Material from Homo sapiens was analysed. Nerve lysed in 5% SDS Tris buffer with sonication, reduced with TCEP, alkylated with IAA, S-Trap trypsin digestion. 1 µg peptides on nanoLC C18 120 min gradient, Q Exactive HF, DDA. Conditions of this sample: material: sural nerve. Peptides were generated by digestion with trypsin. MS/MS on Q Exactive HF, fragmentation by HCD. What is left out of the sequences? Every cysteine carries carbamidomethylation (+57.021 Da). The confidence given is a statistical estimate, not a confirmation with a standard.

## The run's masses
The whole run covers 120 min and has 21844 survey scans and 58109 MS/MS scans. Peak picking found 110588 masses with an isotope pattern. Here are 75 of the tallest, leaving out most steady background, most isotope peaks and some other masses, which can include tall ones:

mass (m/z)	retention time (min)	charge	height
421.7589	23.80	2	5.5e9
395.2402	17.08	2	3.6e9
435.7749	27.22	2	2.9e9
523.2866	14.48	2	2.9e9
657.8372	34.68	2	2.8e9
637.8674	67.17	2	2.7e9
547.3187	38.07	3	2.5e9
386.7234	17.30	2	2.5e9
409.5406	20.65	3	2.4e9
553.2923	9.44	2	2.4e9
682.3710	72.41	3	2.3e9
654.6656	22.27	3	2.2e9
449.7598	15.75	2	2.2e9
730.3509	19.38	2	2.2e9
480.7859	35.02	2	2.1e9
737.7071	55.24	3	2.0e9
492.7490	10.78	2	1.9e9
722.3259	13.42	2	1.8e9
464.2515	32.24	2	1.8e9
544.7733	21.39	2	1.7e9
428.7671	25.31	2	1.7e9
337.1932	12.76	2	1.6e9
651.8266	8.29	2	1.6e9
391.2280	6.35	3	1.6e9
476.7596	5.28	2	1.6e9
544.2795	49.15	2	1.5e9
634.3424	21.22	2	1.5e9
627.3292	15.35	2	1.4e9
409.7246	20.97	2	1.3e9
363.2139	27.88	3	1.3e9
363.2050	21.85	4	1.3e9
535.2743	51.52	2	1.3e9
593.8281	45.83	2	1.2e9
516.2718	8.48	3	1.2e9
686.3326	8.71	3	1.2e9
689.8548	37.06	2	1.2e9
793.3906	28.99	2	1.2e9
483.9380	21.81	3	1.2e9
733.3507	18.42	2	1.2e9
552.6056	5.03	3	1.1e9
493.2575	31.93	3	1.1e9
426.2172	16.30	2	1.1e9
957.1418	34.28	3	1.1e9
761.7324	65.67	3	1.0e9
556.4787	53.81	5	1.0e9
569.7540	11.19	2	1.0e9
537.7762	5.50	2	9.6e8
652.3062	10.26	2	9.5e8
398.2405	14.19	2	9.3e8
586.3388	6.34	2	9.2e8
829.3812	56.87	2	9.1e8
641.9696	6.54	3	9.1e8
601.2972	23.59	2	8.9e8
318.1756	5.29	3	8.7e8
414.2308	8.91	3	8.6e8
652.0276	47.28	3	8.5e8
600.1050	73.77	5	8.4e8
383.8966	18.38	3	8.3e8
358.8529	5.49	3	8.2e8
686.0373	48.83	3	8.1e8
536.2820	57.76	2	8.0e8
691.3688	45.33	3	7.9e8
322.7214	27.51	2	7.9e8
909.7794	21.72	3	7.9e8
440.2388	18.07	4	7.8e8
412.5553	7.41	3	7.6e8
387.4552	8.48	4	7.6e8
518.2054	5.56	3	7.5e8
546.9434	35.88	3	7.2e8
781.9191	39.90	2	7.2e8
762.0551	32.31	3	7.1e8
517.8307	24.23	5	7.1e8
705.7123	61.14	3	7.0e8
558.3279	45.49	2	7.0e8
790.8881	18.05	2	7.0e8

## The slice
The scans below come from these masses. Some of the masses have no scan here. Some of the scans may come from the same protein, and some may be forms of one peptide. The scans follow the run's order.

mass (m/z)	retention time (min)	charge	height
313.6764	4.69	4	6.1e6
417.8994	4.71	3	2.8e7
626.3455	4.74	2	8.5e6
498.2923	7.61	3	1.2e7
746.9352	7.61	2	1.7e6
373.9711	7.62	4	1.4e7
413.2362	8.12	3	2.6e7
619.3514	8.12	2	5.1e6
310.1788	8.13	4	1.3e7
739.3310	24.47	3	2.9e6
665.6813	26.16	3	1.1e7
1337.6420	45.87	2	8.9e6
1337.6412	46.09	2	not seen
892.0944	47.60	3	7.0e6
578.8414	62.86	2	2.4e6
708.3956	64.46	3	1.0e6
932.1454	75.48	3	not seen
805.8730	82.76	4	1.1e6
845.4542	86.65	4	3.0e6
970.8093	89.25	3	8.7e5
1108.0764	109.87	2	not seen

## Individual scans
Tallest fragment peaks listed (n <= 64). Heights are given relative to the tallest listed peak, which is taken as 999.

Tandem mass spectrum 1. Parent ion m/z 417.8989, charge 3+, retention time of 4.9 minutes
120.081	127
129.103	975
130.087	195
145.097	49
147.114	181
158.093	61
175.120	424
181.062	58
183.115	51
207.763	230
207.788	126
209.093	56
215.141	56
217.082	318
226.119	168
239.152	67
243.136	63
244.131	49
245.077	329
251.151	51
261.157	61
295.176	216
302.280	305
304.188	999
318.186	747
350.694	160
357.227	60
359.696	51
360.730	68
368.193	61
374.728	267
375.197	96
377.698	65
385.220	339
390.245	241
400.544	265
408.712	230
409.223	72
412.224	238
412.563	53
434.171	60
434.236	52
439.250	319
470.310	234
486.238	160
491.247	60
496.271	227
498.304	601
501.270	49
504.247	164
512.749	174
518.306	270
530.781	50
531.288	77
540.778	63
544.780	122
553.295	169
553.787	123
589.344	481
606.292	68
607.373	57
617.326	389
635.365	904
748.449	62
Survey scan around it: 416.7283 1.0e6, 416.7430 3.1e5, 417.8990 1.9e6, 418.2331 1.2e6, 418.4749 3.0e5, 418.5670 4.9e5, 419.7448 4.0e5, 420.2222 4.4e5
Fragment annotation: 147.114 (y1 +K), 261.157 (y2 +N), 375.197 (y3 +N), 504.247 (y4 +E), 617.326 (y5 +L), 377.698 (y6++ +H), 434.236 (y7++ +I), 385.220 (b3 +VRE), 498.304 (b4 +I), 635.365 (b5 +H), 318.186 (b5++), 748.449 (b6 +L), 374.728 (b6++), 439.250 (b7++ +E), 496.271 (b8++ +N), 553.295 (b9++ +N), 129.103 (y1-H2O), 130.087 (y1-NH3), 244.131 (y2-NH3), 486.238 (y4-H2O), 239.152 (b2-NH3), 120.081 (b2-NH3++), 368.193 (b3-NH3), 544.780 (b9-NH3++), 357.227 (a3), 470.310 (a4), 607.373 (a5), 412.224 (prec-NH3+++), 215.141 (internal-EI-CO), 243.136 (internal-EI), 251.151 (internal-IH)
Peptide call: VREIHLENNK (99%)

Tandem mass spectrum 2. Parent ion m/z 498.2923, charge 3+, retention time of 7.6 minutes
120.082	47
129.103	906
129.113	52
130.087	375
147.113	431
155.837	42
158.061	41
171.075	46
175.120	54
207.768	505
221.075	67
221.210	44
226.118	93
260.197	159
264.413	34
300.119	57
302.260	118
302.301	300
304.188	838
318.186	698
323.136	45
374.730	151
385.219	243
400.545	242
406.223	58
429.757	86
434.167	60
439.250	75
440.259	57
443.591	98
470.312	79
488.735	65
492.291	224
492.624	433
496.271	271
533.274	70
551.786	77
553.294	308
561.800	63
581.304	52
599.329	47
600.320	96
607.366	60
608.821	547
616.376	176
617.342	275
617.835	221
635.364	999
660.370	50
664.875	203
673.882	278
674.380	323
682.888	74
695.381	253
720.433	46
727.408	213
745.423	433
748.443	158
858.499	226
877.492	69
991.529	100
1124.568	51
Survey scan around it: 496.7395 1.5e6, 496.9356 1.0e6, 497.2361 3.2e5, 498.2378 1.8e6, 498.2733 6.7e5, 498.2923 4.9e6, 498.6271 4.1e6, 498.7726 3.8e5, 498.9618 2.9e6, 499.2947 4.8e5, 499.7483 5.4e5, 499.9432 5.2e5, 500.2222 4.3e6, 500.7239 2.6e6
Relative to scan 1, this peptide measures about 241.18 Da heavier. The peaks in common include scan 1's b5, b5++, b6, b6++, b7++, b8++, b9++ and y1. Shifted by that mass: scan 1's y3 to 616.376 (y5 here), y4 to 745.423 (y6 here), y5 to 858.499 (y7 here).
Fragment annotation: 147.113 (y1 +K), 260.197 (y2 +L), 616.376 (y5 +NNK), 745.423 (y6 +E), 858.499 (y7 +L), 429.757 (y7++), 385.219 (b3 +VRE), 635.364 (b5 +IH), 318.186 (b5++), 748.443 (b6 +L), 374.730 (b6++), 877.492 (b7 +E), 439.250 (b7++), 991.529 (b8 +N), 496.271 (b8++), 553.294 (b9++ +N), 617.342 (b10++ +K), 673.882 (b11++ +L), 129.103 (y1-H2O), 130.087 (y1-NH3), 727.408 (y6-H2O), 608.821 (b10-NH3++), 664.875 (b11-H2O++), 607.366 (a5), 492.291 (prec-H2O+++), 129.113 (imm R), 674.380 (b11++ iso1)
Peptide call: VREIHLENNKLK (99%)

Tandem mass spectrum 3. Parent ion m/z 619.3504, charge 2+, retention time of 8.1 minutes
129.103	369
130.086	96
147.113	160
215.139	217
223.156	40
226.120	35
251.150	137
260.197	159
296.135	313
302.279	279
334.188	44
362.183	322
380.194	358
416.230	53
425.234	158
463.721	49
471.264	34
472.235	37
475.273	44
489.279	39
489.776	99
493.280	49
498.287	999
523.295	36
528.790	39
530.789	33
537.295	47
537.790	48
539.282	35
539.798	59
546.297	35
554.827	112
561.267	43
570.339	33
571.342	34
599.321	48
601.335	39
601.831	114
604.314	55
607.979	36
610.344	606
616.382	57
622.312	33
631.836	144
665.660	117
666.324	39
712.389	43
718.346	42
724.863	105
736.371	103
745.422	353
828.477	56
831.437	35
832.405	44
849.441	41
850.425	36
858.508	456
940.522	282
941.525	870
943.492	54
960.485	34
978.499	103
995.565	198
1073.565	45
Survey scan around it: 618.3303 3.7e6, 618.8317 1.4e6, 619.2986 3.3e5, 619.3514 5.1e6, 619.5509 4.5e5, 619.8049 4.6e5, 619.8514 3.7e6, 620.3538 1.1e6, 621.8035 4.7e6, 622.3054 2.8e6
Relative to scan 2, this peptide measures about 255.17 Da lighter. Recurring here: scan 2's y1, y2, y5, y6 and y7. Moved by the same mass, divided by the ion's charge: that scan's b5 to 380.194 (b3 here), b6 to 493.280 (b4 here), b8 to 736.371 (b6 here), b11++ to 546.297 (b9++ here).
Fragment annotation: 147.113 (y1 +K), 260.197 (y2 +L), 616.382 (y5 +NNK), 745.422 (y6 +E), 858.508 (y7 +L), 995.565 (y8 +H), 498.287 (y8++), 554.827 (y9++ +I), 380.194 (b3 +EIH), 493.280 (b4 +L), 736.371 (b6 +EN), 978.499 (b8 +NK), 546.297 (b9++ +L), 129.103 (y1-H2O), 130.086 (y1-NH3), 489.279 (y8-H2O++), 489.776 (y8-NH3++), 362.183 (b3-H2O), 475.273 (b4-H2O), 604.314 (b5-H2O), 718.346 (b6-H2O), 832.405 (b7-H2O), 960.485 (b8-H2O), 1073.565 (b9-H2O), 537.295 (b9-H2O++), 537.790 (b9-NH3++), 215.139 (a2), 610.344 (prec-H2O++), 223.156 (internal-IH-CO), 251.150 (internal-IH)
Peptide call: EIHLENNKLK (99%)

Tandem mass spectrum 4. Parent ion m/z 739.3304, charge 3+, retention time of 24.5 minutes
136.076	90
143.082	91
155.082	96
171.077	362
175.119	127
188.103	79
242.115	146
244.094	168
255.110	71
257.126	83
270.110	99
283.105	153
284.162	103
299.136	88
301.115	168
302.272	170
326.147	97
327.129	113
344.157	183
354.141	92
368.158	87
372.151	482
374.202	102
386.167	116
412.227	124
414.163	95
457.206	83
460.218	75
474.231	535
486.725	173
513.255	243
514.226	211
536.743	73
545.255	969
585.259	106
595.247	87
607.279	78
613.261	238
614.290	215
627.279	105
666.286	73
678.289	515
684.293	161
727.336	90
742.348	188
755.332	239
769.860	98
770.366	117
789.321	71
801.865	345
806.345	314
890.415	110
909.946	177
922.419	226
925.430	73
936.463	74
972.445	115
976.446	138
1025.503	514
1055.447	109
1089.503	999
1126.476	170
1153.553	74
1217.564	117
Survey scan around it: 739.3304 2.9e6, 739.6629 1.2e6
Fragment annotation: 175.119 (y1 +R), 460.218 (y7++), 136.076 (imm Y)
Peptide call: TIFSECFYTM[Oxidation]AMNELWR via the M+1 peak (15%) / TIFSECFYTMAM[Oxidation]NELWR via the M+1 peak (10%) / anything else (75%)
Positional isomers that this scan does not fully resolve.

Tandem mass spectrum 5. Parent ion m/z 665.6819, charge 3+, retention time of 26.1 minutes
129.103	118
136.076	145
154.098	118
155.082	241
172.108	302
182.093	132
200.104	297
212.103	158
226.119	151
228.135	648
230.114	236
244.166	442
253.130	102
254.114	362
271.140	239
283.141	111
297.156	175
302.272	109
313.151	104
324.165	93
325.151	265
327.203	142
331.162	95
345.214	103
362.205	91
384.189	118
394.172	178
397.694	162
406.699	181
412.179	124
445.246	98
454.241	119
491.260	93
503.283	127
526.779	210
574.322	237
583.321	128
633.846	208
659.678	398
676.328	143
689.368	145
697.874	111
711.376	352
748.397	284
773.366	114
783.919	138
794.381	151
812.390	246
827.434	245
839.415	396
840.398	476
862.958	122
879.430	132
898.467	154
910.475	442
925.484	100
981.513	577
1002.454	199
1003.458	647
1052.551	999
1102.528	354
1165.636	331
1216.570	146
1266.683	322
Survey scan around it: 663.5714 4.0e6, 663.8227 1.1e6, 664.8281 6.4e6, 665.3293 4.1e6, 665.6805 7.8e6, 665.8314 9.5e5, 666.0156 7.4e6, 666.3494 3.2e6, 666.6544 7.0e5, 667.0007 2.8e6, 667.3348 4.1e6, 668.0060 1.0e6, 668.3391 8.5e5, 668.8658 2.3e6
Fragment annotation: 244.166 (y2 +PK), 345.214 (y3 +T), 503.283 (y5 +AS), 574.322 (y6 +A), 711.376 (y7 +H), 910.475 (y9 +AQ), 981.513 (y10 +A), 491.260 (y10++), 1052.551 (y11 +A), 526.779 (y11++), 1165.636 (y12 +I), 583.321 (y12++), 1266.683 (y13 +T), 633.846 (y13++), 697.874 (y14++ +Q), 748.397 (y15++ +T), 783.919 (y16++ +A), 827.434 (y17++ +S), 862.958 (y18++ +A), 898.467 (y19++ +A), 200.104 (b2 +QA), 271.140 (b3 +A), 129.103 (y1-H2O), 327.203 (y3-H2O), 689.368 (y14-NH3++), 182.093 (b2-H2O), 253.130 (b3-H2O), 254.114 (b3-NH3), 324.165 (b4-H2O), 325.151 (b4-NH3), 412.179 (b5-NH3), 812.390 (b9-H2O), 925.484 (b10-H2O), 172.108 (a2), 659.678 (prec-H2O+++), 212.103 (internal-TQ-H2O), 230.114 (internal-TQ), 313.151 (internal-TQT-H2O), 331.162 (internal-TQT)
Peptide call: QAAASATQTIAAAQHAASTPK (99%)

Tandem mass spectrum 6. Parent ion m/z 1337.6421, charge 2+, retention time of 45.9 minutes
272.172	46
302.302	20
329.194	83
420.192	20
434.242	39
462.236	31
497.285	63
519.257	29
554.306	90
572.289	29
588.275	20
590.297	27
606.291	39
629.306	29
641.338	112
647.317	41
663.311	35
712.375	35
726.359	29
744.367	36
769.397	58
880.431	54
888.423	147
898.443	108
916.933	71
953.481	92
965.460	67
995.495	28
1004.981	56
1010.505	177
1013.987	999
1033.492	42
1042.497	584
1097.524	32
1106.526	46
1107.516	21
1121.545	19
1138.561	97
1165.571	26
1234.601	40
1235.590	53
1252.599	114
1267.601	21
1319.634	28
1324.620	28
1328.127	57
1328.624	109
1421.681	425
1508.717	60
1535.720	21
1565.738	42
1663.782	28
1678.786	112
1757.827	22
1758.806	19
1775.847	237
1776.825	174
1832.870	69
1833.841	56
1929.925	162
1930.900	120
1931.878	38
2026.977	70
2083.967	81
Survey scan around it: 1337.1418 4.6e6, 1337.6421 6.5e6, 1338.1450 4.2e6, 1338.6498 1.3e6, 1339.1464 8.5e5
Fragment annotation: 272.172 (y2 +PR), 329.194 (y3 +G), 641.338 (y7), 953.481 (y11), 1010.505 (y12 +G), 1138.561 (y13 +Q), 1121.545 (y13-NH3)
Peptide call: GFTGLQ[Deamidated]GLPGPPGPSGDQGASGPAGPSGPR (60%) / GFTGLQGLPGPPGPSGDQGASGPAGPSGPR via the M+1 peak (5%) / anything else (35%)
The 1 Da shift has two readings: isotope or deamidation.

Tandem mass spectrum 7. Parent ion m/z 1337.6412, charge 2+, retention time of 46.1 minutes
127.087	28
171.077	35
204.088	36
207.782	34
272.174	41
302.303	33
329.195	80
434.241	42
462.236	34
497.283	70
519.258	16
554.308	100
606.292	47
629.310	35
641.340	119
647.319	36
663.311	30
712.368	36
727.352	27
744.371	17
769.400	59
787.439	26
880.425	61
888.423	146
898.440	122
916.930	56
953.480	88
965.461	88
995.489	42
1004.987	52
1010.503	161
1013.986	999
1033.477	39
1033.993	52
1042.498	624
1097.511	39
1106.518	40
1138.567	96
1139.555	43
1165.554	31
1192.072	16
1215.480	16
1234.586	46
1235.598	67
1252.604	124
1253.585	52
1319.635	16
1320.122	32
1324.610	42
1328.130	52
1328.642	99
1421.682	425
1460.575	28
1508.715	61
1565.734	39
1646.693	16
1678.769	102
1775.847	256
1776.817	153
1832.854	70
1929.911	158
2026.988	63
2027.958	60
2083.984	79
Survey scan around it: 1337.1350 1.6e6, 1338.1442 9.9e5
Fragment annotation: 272.174 (y2 +PR), 329.195 (y3 +G), 641.340 (y7), 953.480 (y11), 1010.503 (y12 +G), 1138.567 (y13 +Q), 1253.585 (y14 +D), 1235.598 (y28++), 1421.682 (b16), 1775.847 (b20-NH3), 1328.642 (prec-H2O++)
Peptide call: GFTGLQ[Deamidated]GLPGPPGPSGDQGASGPAGPSGPR (40%) / GFTGLQGLPGPPGPSGDQGASGPAGPSGPR via the M+1 peak (5%) / anything else (55%)
The 1 Da shift has two readings: isotope or deamidation.

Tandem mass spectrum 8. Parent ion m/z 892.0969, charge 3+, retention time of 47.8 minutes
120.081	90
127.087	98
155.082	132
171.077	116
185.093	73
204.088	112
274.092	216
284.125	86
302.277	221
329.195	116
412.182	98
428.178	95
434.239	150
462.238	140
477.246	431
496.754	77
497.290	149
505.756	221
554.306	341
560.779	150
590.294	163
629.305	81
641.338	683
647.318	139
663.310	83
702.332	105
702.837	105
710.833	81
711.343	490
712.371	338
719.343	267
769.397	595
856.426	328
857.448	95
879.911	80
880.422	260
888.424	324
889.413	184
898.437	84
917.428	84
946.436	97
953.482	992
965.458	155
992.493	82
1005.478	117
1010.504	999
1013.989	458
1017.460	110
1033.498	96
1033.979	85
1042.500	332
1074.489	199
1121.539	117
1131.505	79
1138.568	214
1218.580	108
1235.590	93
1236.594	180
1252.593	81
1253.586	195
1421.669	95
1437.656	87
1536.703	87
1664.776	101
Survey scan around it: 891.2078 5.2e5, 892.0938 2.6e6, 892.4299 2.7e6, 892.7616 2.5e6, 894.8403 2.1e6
Fragment annotation: 329.195 (y3 +GPR), 641.338 (y7), 953.482 (y11), 477.246 (y11++), 1010.504 (y12 +G), 505.756 (y12++), 1138.568 (y13 +Q), 1253.586 (y14 +D), 1235.590 (y28++), 1664.776 (b18), 992.493 (y12-H2O), 496.754 (y12-H2O++), 1121.539 (y13-NH3), 560.779 (y13-H2O++), 120.081 (imm F)
Peptide call: GFTGLQ[Deamidated]GLPGPPGPSGDQGASGPAGPSGPR (35%) / GFTGLQGLPGPPGPSGDQGASGPAGPSGPR via the M+1 peak (10%) / anything else (55%)
The 1 Da shift has two readings: isotope or deamidation.

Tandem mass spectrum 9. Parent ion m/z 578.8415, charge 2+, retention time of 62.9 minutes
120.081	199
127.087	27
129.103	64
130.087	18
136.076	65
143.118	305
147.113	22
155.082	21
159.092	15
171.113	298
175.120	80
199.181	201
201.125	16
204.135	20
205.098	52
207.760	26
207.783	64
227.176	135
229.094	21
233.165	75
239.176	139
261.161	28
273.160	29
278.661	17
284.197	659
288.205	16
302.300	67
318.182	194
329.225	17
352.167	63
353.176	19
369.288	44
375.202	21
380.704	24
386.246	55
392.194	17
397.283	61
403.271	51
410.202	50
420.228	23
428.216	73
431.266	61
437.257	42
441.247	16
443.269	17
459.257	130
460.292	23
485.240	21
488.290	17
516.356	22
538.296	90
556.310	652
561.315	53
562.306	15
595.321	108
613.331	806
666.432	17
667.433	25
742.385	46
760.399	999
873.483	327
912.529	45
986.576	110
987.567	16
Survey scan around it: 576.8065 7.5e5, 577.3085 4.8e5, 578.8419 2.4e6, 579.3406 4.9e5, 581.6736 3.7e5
Fragment annotation: 147.113 (y1 +K), 204.135 (y2 +G), 459.257 (y5 +PGT), 556.310 (y6 +P), 278.661 (y6++), 613.331 (y7 +G), 760.399 (y8 +F), 380.704 (y8++), 873.483 (y9 +L), 986.576 (y10 +L), 171.113 (b2 +GI), 284.197 (b3 +L), 397.283 (b4 +L), 129.103 (y1-H2O), 130.087 (y1-NH3), 441.247 (y5-H2O), 538.296 (y6-H2O), 595.321 (y7-H2O), 742.385 (y8-H2O), 143.118 (a2), 369.288 (a4), 127.087 (internal-GP-CO), 155.082 (internal-GP), 199.181 (internal-IL-CO), 205.098 (internal-FG), 227.176 (internal-IL), 233.165 (internal-LF-CO), 261.161 (internal-LF), 318.182 (internal-LFG), 410.202 (internal-PPGTG), 431.266 (internal-LLFG), 120.081 (imm F)
Peptide call: GILLFGPPGTGK (99%)

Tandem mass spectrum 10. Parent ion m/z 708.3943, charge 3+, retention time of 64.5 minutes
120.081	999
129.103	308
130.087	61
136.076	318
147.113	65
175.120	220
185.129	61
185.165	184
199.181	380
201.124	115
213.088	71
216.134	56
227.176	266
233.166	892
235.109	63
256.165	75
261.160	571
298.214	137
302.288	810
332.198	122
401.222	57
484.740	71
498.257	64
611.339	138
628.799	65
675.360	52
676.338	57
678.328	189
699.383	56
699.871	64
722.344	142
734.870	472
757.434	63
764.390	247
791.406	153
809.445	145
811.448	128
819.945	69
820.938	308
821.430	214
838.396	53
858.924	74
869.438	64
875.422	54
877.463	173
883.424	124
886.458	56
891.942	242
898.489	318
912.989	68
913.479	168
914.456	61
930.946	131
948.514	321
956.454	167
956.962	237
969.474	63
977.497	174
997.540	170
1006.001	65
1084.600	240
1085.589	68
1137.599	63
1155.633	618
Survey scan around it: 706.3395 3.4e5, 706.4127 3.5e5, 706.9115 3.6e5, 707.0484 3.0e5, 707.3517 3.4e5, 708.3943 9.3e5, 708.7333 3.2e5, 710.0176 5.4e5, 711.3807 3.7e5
Fragment annotation: -
Peptide call: no peptide assigned

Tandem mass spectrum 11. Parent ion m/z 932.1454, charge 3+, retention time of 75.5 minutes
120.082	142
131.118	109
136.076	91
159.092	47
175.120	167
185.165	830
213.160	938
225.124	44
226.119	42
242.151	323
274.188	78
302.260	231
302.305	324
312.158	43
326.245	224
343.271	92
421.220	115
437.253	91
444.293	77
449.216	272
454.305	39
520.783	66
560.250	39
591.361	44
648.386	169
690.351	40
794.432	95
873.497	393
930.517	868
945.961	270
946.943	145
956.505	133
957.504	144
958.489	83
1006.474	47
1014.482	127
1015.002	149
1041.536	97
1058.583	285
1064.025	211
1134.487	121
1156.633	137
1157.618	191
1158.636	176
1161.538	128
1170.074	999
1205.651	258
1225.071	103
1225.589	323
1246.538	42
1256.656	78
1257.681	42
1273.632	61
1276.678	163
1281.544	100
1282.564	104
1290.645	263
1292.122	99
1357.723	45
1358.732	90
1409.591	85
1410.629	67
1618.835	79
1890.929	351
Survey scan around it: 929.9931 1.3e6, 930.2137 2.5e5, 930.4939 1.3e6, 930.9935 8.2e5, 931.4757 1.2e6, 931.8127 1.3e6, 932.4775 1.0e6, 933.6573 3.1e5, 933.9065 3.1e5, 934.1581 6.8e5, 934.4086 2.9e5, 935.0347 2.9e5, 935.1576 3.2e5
Fragment annotation: -
Peptide call: unknown

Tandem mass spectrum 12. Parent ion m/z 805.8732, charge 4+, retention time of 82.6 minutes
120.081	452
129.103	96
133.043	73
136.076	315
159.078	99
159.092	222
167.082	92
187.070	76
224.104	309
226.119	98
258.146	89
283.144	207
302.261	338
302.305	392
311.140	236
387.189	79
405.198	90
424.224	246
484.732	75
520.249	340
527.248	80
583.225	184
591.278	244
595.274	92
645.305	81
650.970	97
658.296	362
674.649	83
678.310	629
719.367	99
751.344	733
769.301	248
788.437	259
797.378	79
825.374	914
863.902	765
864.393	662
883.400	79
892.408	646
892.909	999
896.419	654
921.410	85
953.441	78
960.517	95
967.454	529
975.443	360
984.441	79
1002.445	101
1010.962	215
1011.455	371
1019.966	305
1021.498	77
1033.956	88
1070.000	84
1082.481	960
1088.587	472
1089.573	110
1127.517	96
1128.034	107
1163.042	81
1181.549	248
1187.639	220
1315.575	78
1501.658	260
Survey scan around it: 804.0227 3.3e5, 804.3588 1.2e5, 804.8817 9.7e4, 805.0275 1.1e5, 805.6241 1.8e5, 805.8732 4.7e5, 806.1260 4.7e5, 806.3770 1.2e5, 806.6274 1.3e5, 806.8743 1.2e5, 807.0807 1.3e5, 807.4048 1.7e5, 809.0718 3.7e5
Fragment annotation: 405.198 (y3 +EEK), 591.278 (y4 +W), 678.310 (y5 +S), 825.374 (y6 +F), 896.419 (y7 +A), 967.454 (y8 +A), 1082.481 (y9 +D), 1181.549 (y10 +V), 583.225 (b5), 769.301 (b6 +W), 1315.575 (b11), 658.296 (b11++), 1501.658 (b12 +W), 751.344 (b12++), 863.902 (b14++ +PQ), 892.408 (b15++ +G), 595.274 (b15+++), 984.441 (b17++ +PS), 1019.966 (b18++ +A), 129.103 (y1-H2O), 258.146 (y2-H2O), 387.189 (y3-H2O), 883.400 (b15-H2O++), 975.443 (b17-H2O++), 1010.962 (b18-H2O++), 1011.455 (b18-NH3++), 159.078 (internal-SA), 187.070 (internal-DA), 226.119 (internal-PQ), 120.081 (imm F), 159.092 (imm W), 892.909 (b15++ iso1)
Peptide call: DGWHSWPIAHQWPQGPSAVDAAFSWEEK via the M+1 peak (90%)

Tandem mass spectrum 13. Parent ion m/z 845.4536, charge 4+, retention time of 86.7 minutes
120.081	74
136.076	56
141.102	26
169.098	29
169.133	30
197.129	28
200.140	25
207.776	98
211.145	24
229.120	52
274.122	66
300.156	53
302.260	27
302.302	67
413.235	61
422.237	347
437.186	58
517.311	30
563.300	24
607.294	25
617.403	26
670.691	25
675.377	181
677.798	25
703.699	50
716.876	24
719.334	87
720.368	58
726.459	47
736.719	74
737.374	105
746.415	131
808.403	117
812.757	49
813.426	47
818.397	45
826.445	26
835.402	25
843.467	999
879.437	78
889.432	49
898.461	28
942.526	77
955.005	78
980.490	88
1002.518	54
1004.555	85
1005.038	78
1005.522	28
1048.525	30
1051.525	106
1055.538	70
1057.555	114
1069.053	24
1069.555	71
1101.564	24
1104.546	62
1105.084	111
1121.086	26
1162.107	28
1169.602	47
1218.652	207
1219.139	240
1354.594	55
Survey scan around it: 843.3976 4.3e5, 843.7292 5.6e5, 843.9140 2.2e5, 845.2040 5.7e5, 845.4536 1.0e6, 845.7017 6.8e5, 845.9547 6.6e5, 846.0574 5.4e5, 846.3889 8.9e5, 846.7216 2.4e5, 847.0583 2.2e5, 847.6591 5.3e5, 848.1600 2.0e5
Fragment annotation: 517.311 (y5), 675.377 (y7 +GT), 746.415 (y8 +A), 843.467 (y9 +P), 422.237 (y9++), 942.526 (y10 +V), 1057.555 (y11 +D), 197.129 (b2 +VP), 726.459 (b6), 898.461 (b15++), 955.005 (b16++ +L), 1004.555 (b17++ +V), 1069.053 (b18++ +E), 736.719 (b19+++ +A), 1218.652 (b21++ +ID), 812.757 (b21+++), 826.445 (y9-NH3), 413.235 (y9-H2O++), 169.133 (a2), 141.102 (internal-PA-CO), 169.098 (internal-PA), 211.145 (internal-PL), 229.120 (internal-VE), 300.156 (internal-VEA), 120.081 (imm F), 1069.555 (b18++ iso1)
Peptide call: VPLFIRPEDDDEKQLLVEAIDVPAGTATLGR via the M+1 peak (65%) / anything else (35%)

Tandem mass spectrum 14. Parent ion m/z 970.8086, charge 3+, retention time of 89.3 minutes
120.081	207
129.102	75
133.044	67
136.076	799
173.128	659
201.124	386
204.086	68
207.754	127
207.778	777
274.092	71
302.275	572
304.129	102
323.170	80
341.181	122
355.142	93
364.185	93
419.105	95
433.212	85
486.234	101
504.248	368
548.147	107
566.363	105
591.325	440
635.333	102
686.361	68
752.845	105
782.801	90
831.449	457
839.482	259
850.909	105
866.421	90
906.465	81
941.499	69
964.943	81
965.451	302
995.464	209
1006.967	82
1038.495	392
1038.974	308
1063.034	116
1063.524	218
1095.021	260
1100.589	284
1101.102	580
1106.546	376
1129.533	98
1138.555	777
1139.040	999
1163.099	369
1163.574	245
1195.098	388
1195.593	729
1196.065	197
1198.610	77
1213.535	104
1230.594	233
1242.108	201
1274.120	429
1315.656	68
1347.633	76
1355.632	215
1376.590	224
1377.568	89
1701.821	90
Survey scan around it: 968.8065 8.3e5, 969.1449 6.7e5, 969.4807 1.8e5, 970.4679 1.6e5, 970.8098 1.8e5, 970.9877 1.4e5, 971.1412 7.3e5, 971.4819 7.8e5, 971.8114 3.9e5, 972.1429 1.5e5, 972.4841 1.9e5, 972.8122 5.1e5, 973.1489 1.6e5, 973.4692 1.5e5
Fragment annotation: 591.325 (y5), 866.421 (y7 +M[Oxidation]Q), 995.464 (y8 +E), 1213.535 (y9 +W[Dioxidation]), 1376.590 (y10 +Y), 752.845 (y11++ +K), 850.909 (y13++ +PV), 964.943 (y15++ +NN), 1038.495 (y16++ +F), 1095.021 (y17++ +L), 1138.555 (y18++ +S), 1195.098 (y19++ +I), 1230.594 (y20++ +A), 1274.120 (y21++ +S), 1355.632 (y22++ +Y), 201.124 (b2 +SL), 364.185 (b3 +Y), 635.333 (b6 +SAI), 1063.034 (y17-CH4SO++), 1106.546 (y18-CH4SO++), 1129.533 (y18-H2O++), 1198.610 (y20-CH4SO++), 433.212 (b4-H2O), 504.248 (b5-H2O), 173.128 (a2), 120.081 (imm F), 136.076 (imm Y), 1195.593 (y19++ iso1)
Peptide call: SLYSAISLFNNPVKYW[Dioxidation]EM[Oxidation]QPATFR (90%)

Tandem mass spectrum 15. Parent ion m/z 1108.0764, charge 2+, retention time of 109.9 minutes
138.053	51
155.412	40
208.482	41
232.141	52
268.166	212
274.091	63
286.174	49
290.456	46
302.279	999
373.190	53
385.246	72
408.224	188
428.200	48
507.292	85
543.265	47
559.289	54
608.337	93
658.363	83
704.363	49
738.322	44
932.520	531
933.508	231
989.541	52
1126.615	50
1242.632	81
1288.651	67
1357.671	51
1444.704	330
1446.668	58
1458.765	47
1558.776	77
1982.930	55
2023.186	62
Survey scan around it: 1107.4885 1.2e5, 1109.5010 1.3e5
Fragment annotation: 408.224 (y3 +AW[Trp->Kynurenin]K), 507.292 (y4 +V), 608.337 (y5 +T), 932.520 (y9), 1242.632 (y11 +FY), 1357.671 (y12 +D), 1444.704 (y13 +S), 286.174 (b3 +ATL), 385.246 (b4 +V), 658.363 (b6 +CL), 268.166 (b3-H2O), 373.190 (internal-LVC)
Peptide call: ATLVCLISDFYPGAVTVAW[Trp->Kynurenin]K (90%)

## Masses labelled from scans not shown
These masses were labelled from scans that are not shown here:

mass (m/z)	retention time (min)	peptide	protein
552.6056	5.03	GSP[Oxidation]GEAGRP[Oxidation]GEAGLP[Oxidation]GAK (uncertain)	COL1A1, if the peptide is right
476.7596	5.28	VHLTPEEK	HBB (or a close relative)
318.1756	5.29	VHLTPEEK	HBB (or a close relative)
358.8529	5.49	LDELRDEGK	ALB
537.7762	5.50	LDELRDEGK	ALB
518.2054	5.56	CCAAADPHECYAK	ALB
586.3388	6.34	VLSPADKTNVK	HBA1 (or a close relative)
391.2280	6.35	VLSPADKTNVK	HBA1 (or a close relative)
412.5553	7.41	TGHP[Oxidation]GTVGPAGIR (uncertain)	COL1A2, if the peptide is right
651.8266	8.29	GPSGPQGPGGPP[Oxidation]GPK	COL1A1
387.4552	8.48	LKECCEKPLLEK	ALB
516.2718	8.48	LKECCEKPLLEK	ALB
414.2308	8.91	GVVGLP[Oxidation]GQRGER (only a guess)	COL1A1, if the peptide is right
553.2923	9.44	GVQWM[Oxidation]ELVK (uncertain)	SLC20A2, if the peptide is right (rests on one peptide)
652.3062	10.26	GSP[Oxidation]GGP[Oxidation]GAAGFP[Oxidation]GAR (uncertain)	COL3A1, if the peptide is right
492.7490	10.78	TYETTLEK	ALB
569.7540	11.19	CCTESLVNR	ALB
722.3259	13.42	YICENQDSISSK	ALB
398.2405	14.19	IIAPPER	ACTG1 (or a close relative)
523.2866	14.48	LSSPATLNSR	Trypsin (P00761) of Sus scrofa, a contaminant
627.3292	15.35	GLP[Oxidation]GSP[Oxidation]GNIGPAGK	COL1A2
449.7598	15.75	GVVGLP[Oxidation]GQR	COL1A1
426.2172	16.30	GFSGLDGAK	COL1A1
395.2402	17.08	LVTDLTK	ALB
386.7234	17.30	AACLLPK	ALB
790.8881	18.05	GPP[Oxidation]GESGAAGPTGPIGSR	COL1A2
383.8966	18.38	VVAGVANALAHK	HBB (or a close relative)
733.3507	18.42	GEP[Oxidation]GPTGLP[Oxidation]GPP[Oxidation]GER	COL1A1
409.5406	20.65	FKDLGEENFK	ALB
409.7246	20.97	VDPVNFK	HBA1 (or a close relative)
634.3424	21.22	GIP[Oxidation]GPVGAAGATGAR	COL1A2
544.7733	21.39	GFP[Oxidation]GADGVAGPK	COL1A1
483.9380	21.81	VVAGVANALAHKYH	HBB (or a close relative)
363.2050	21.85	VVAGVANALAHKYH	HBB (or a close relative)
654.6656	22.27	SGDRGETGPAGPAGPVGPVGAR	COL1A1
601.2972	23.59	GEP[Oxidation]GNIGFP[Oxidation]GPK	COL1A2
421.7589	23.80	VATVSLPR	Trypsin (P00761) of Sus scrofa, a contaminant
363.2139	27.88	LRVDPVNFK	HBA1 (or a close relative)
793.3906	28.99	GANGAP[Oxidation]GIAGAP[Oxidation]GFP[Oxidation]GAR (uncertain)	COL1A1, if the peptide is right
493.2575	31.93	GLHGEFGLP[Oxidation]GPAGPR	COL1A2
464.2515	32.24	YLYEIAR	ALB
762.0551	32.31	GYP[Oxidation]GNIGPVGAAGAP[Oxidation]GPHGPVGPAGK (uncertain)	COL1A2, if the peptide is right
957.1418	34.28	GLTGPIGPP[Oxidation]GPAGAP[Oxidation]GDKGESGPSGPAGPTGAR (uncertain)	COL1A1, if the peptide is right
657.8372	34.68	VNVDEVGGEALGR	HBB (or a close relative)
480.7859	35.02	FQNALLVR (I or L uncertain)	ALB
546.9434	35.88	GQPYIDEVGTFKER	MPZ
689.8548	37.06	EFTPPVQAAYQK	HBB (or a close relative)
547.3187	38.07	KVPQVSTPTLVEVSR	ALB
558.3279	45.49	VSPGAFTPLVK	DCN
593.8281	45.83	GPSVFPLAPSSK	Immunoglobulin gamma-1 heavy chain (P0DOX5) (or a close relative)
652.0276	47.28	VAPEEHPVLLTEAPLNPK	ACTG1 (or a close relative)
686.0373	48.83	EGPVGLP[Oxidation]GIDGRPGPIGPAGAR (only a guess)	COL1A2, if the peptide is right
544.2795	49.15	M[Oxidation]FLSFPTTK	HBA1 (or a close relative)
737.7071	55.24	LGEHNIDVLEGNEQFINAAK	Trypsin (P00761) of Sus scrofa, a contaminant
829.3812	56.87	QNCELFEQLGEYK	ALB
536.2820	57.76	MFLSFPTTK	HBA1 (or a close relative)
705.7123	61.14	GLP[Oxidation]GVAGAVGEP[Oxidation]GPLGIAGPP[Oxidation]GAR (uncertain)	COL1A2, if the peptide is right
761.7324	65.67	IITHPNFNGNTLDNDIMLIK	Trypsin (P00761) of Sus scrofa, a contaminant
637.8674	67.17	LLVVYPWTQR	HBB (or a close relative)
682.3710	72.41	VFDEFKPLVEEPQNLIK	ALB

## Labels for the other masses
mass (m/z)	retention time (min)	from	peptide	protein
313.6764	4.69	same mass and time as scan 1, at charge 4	VREIHLENNK	ASPN
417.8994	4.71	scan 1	VREIHLENNK	ASPN
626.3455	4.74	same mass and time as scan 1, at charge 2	VREIHLENNK	ASPN
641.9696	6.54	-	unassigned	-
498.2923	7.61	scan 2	VREIHLENNKLK	ASPN
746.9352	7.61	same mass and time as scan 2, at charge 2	VREIHLENNKLK	ASPN
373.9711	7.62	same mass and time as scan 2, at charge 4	VREIHLENNKLK	ASPN
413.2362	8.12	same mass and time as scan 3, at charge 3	EIHLENNKLK	ASPN
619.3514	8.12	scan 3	EIHLENNKLK	ASPN
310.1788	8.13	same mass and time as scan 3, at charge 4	EIHLENNKLK	ASPN
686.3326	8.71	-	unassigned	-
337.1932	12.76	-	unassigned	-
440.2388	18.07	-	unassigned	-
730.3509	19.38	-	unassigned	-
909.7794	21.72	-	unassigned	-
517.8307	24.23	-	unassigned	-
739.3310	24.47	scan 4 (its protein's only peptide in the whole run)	TIFSECFYTM[Oxidation]AMNELWR via the M+1 peak (only a guess)	RENBP, if the peptide is right (rests on one peptide)
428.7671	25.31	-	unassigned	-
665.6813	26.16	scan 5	QAAASATQTIAAAQHAASTPK	TLN1
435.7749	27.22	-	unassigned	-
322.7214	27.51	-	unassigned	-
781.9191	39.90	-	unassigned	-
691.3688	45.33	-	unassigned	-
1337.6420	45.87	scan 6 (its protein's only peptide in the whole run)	GFTGLQ[Deamidated]GLPGPPGPSGDQGASGPAGPSGPR (uncertain)	COL2A1, if the peptide is right (rests on one peptide)
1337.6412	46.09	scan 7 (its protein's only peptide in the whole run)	GFTGLQ[Deamidated]GLPGPPGPSGDQGASGPAGPSGPR (only a guess)	COL2A1, if the peptide is right (rests on one peptide)
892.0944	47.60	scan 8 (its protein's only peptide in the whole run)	GFTGLQ[Deamidated]GLPGPPGPSGDQGASGPAGPSGPR (only a guess)	COL2A1, if the peptide is right (rests on one peptide)
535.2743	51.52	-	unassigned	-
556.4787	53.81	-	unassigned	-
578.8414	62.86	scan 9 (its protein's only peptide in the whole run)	GILLFGPPGTGK	FIGNL1 (or a close relative) (rests on one peptide)
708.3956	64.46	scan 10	unassigned	-
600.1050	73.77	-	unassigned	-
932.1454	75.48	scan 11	unassigned	-
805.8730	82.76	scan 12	DGWHSWPIAHQWPQGPSAVDAAFSWEEK via the M+1 peak	HPX
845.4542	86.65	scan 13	VPLFIRPEDDDEKQLLVEAIDVPAGTATLGR via the M+1 peak (uncertain)	ITGB4, if the peptide is right
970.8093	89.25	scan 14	SLYSAISLFNNPVKYW[Dioxidation]EM[Oxidation]QPATFR	ASPN
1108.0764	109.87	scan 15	ATLVCLISDFYPGAVTVAW[Trp->Kynurenin]K	IGLC2 (or a close relative)

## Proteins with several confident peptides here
- Scans 1, 2, 3 and 14: 4 peptides of Asporin (ASPN, Q9BXN1). These scans cover residues 291-302 and 342-365 of its 380 residues.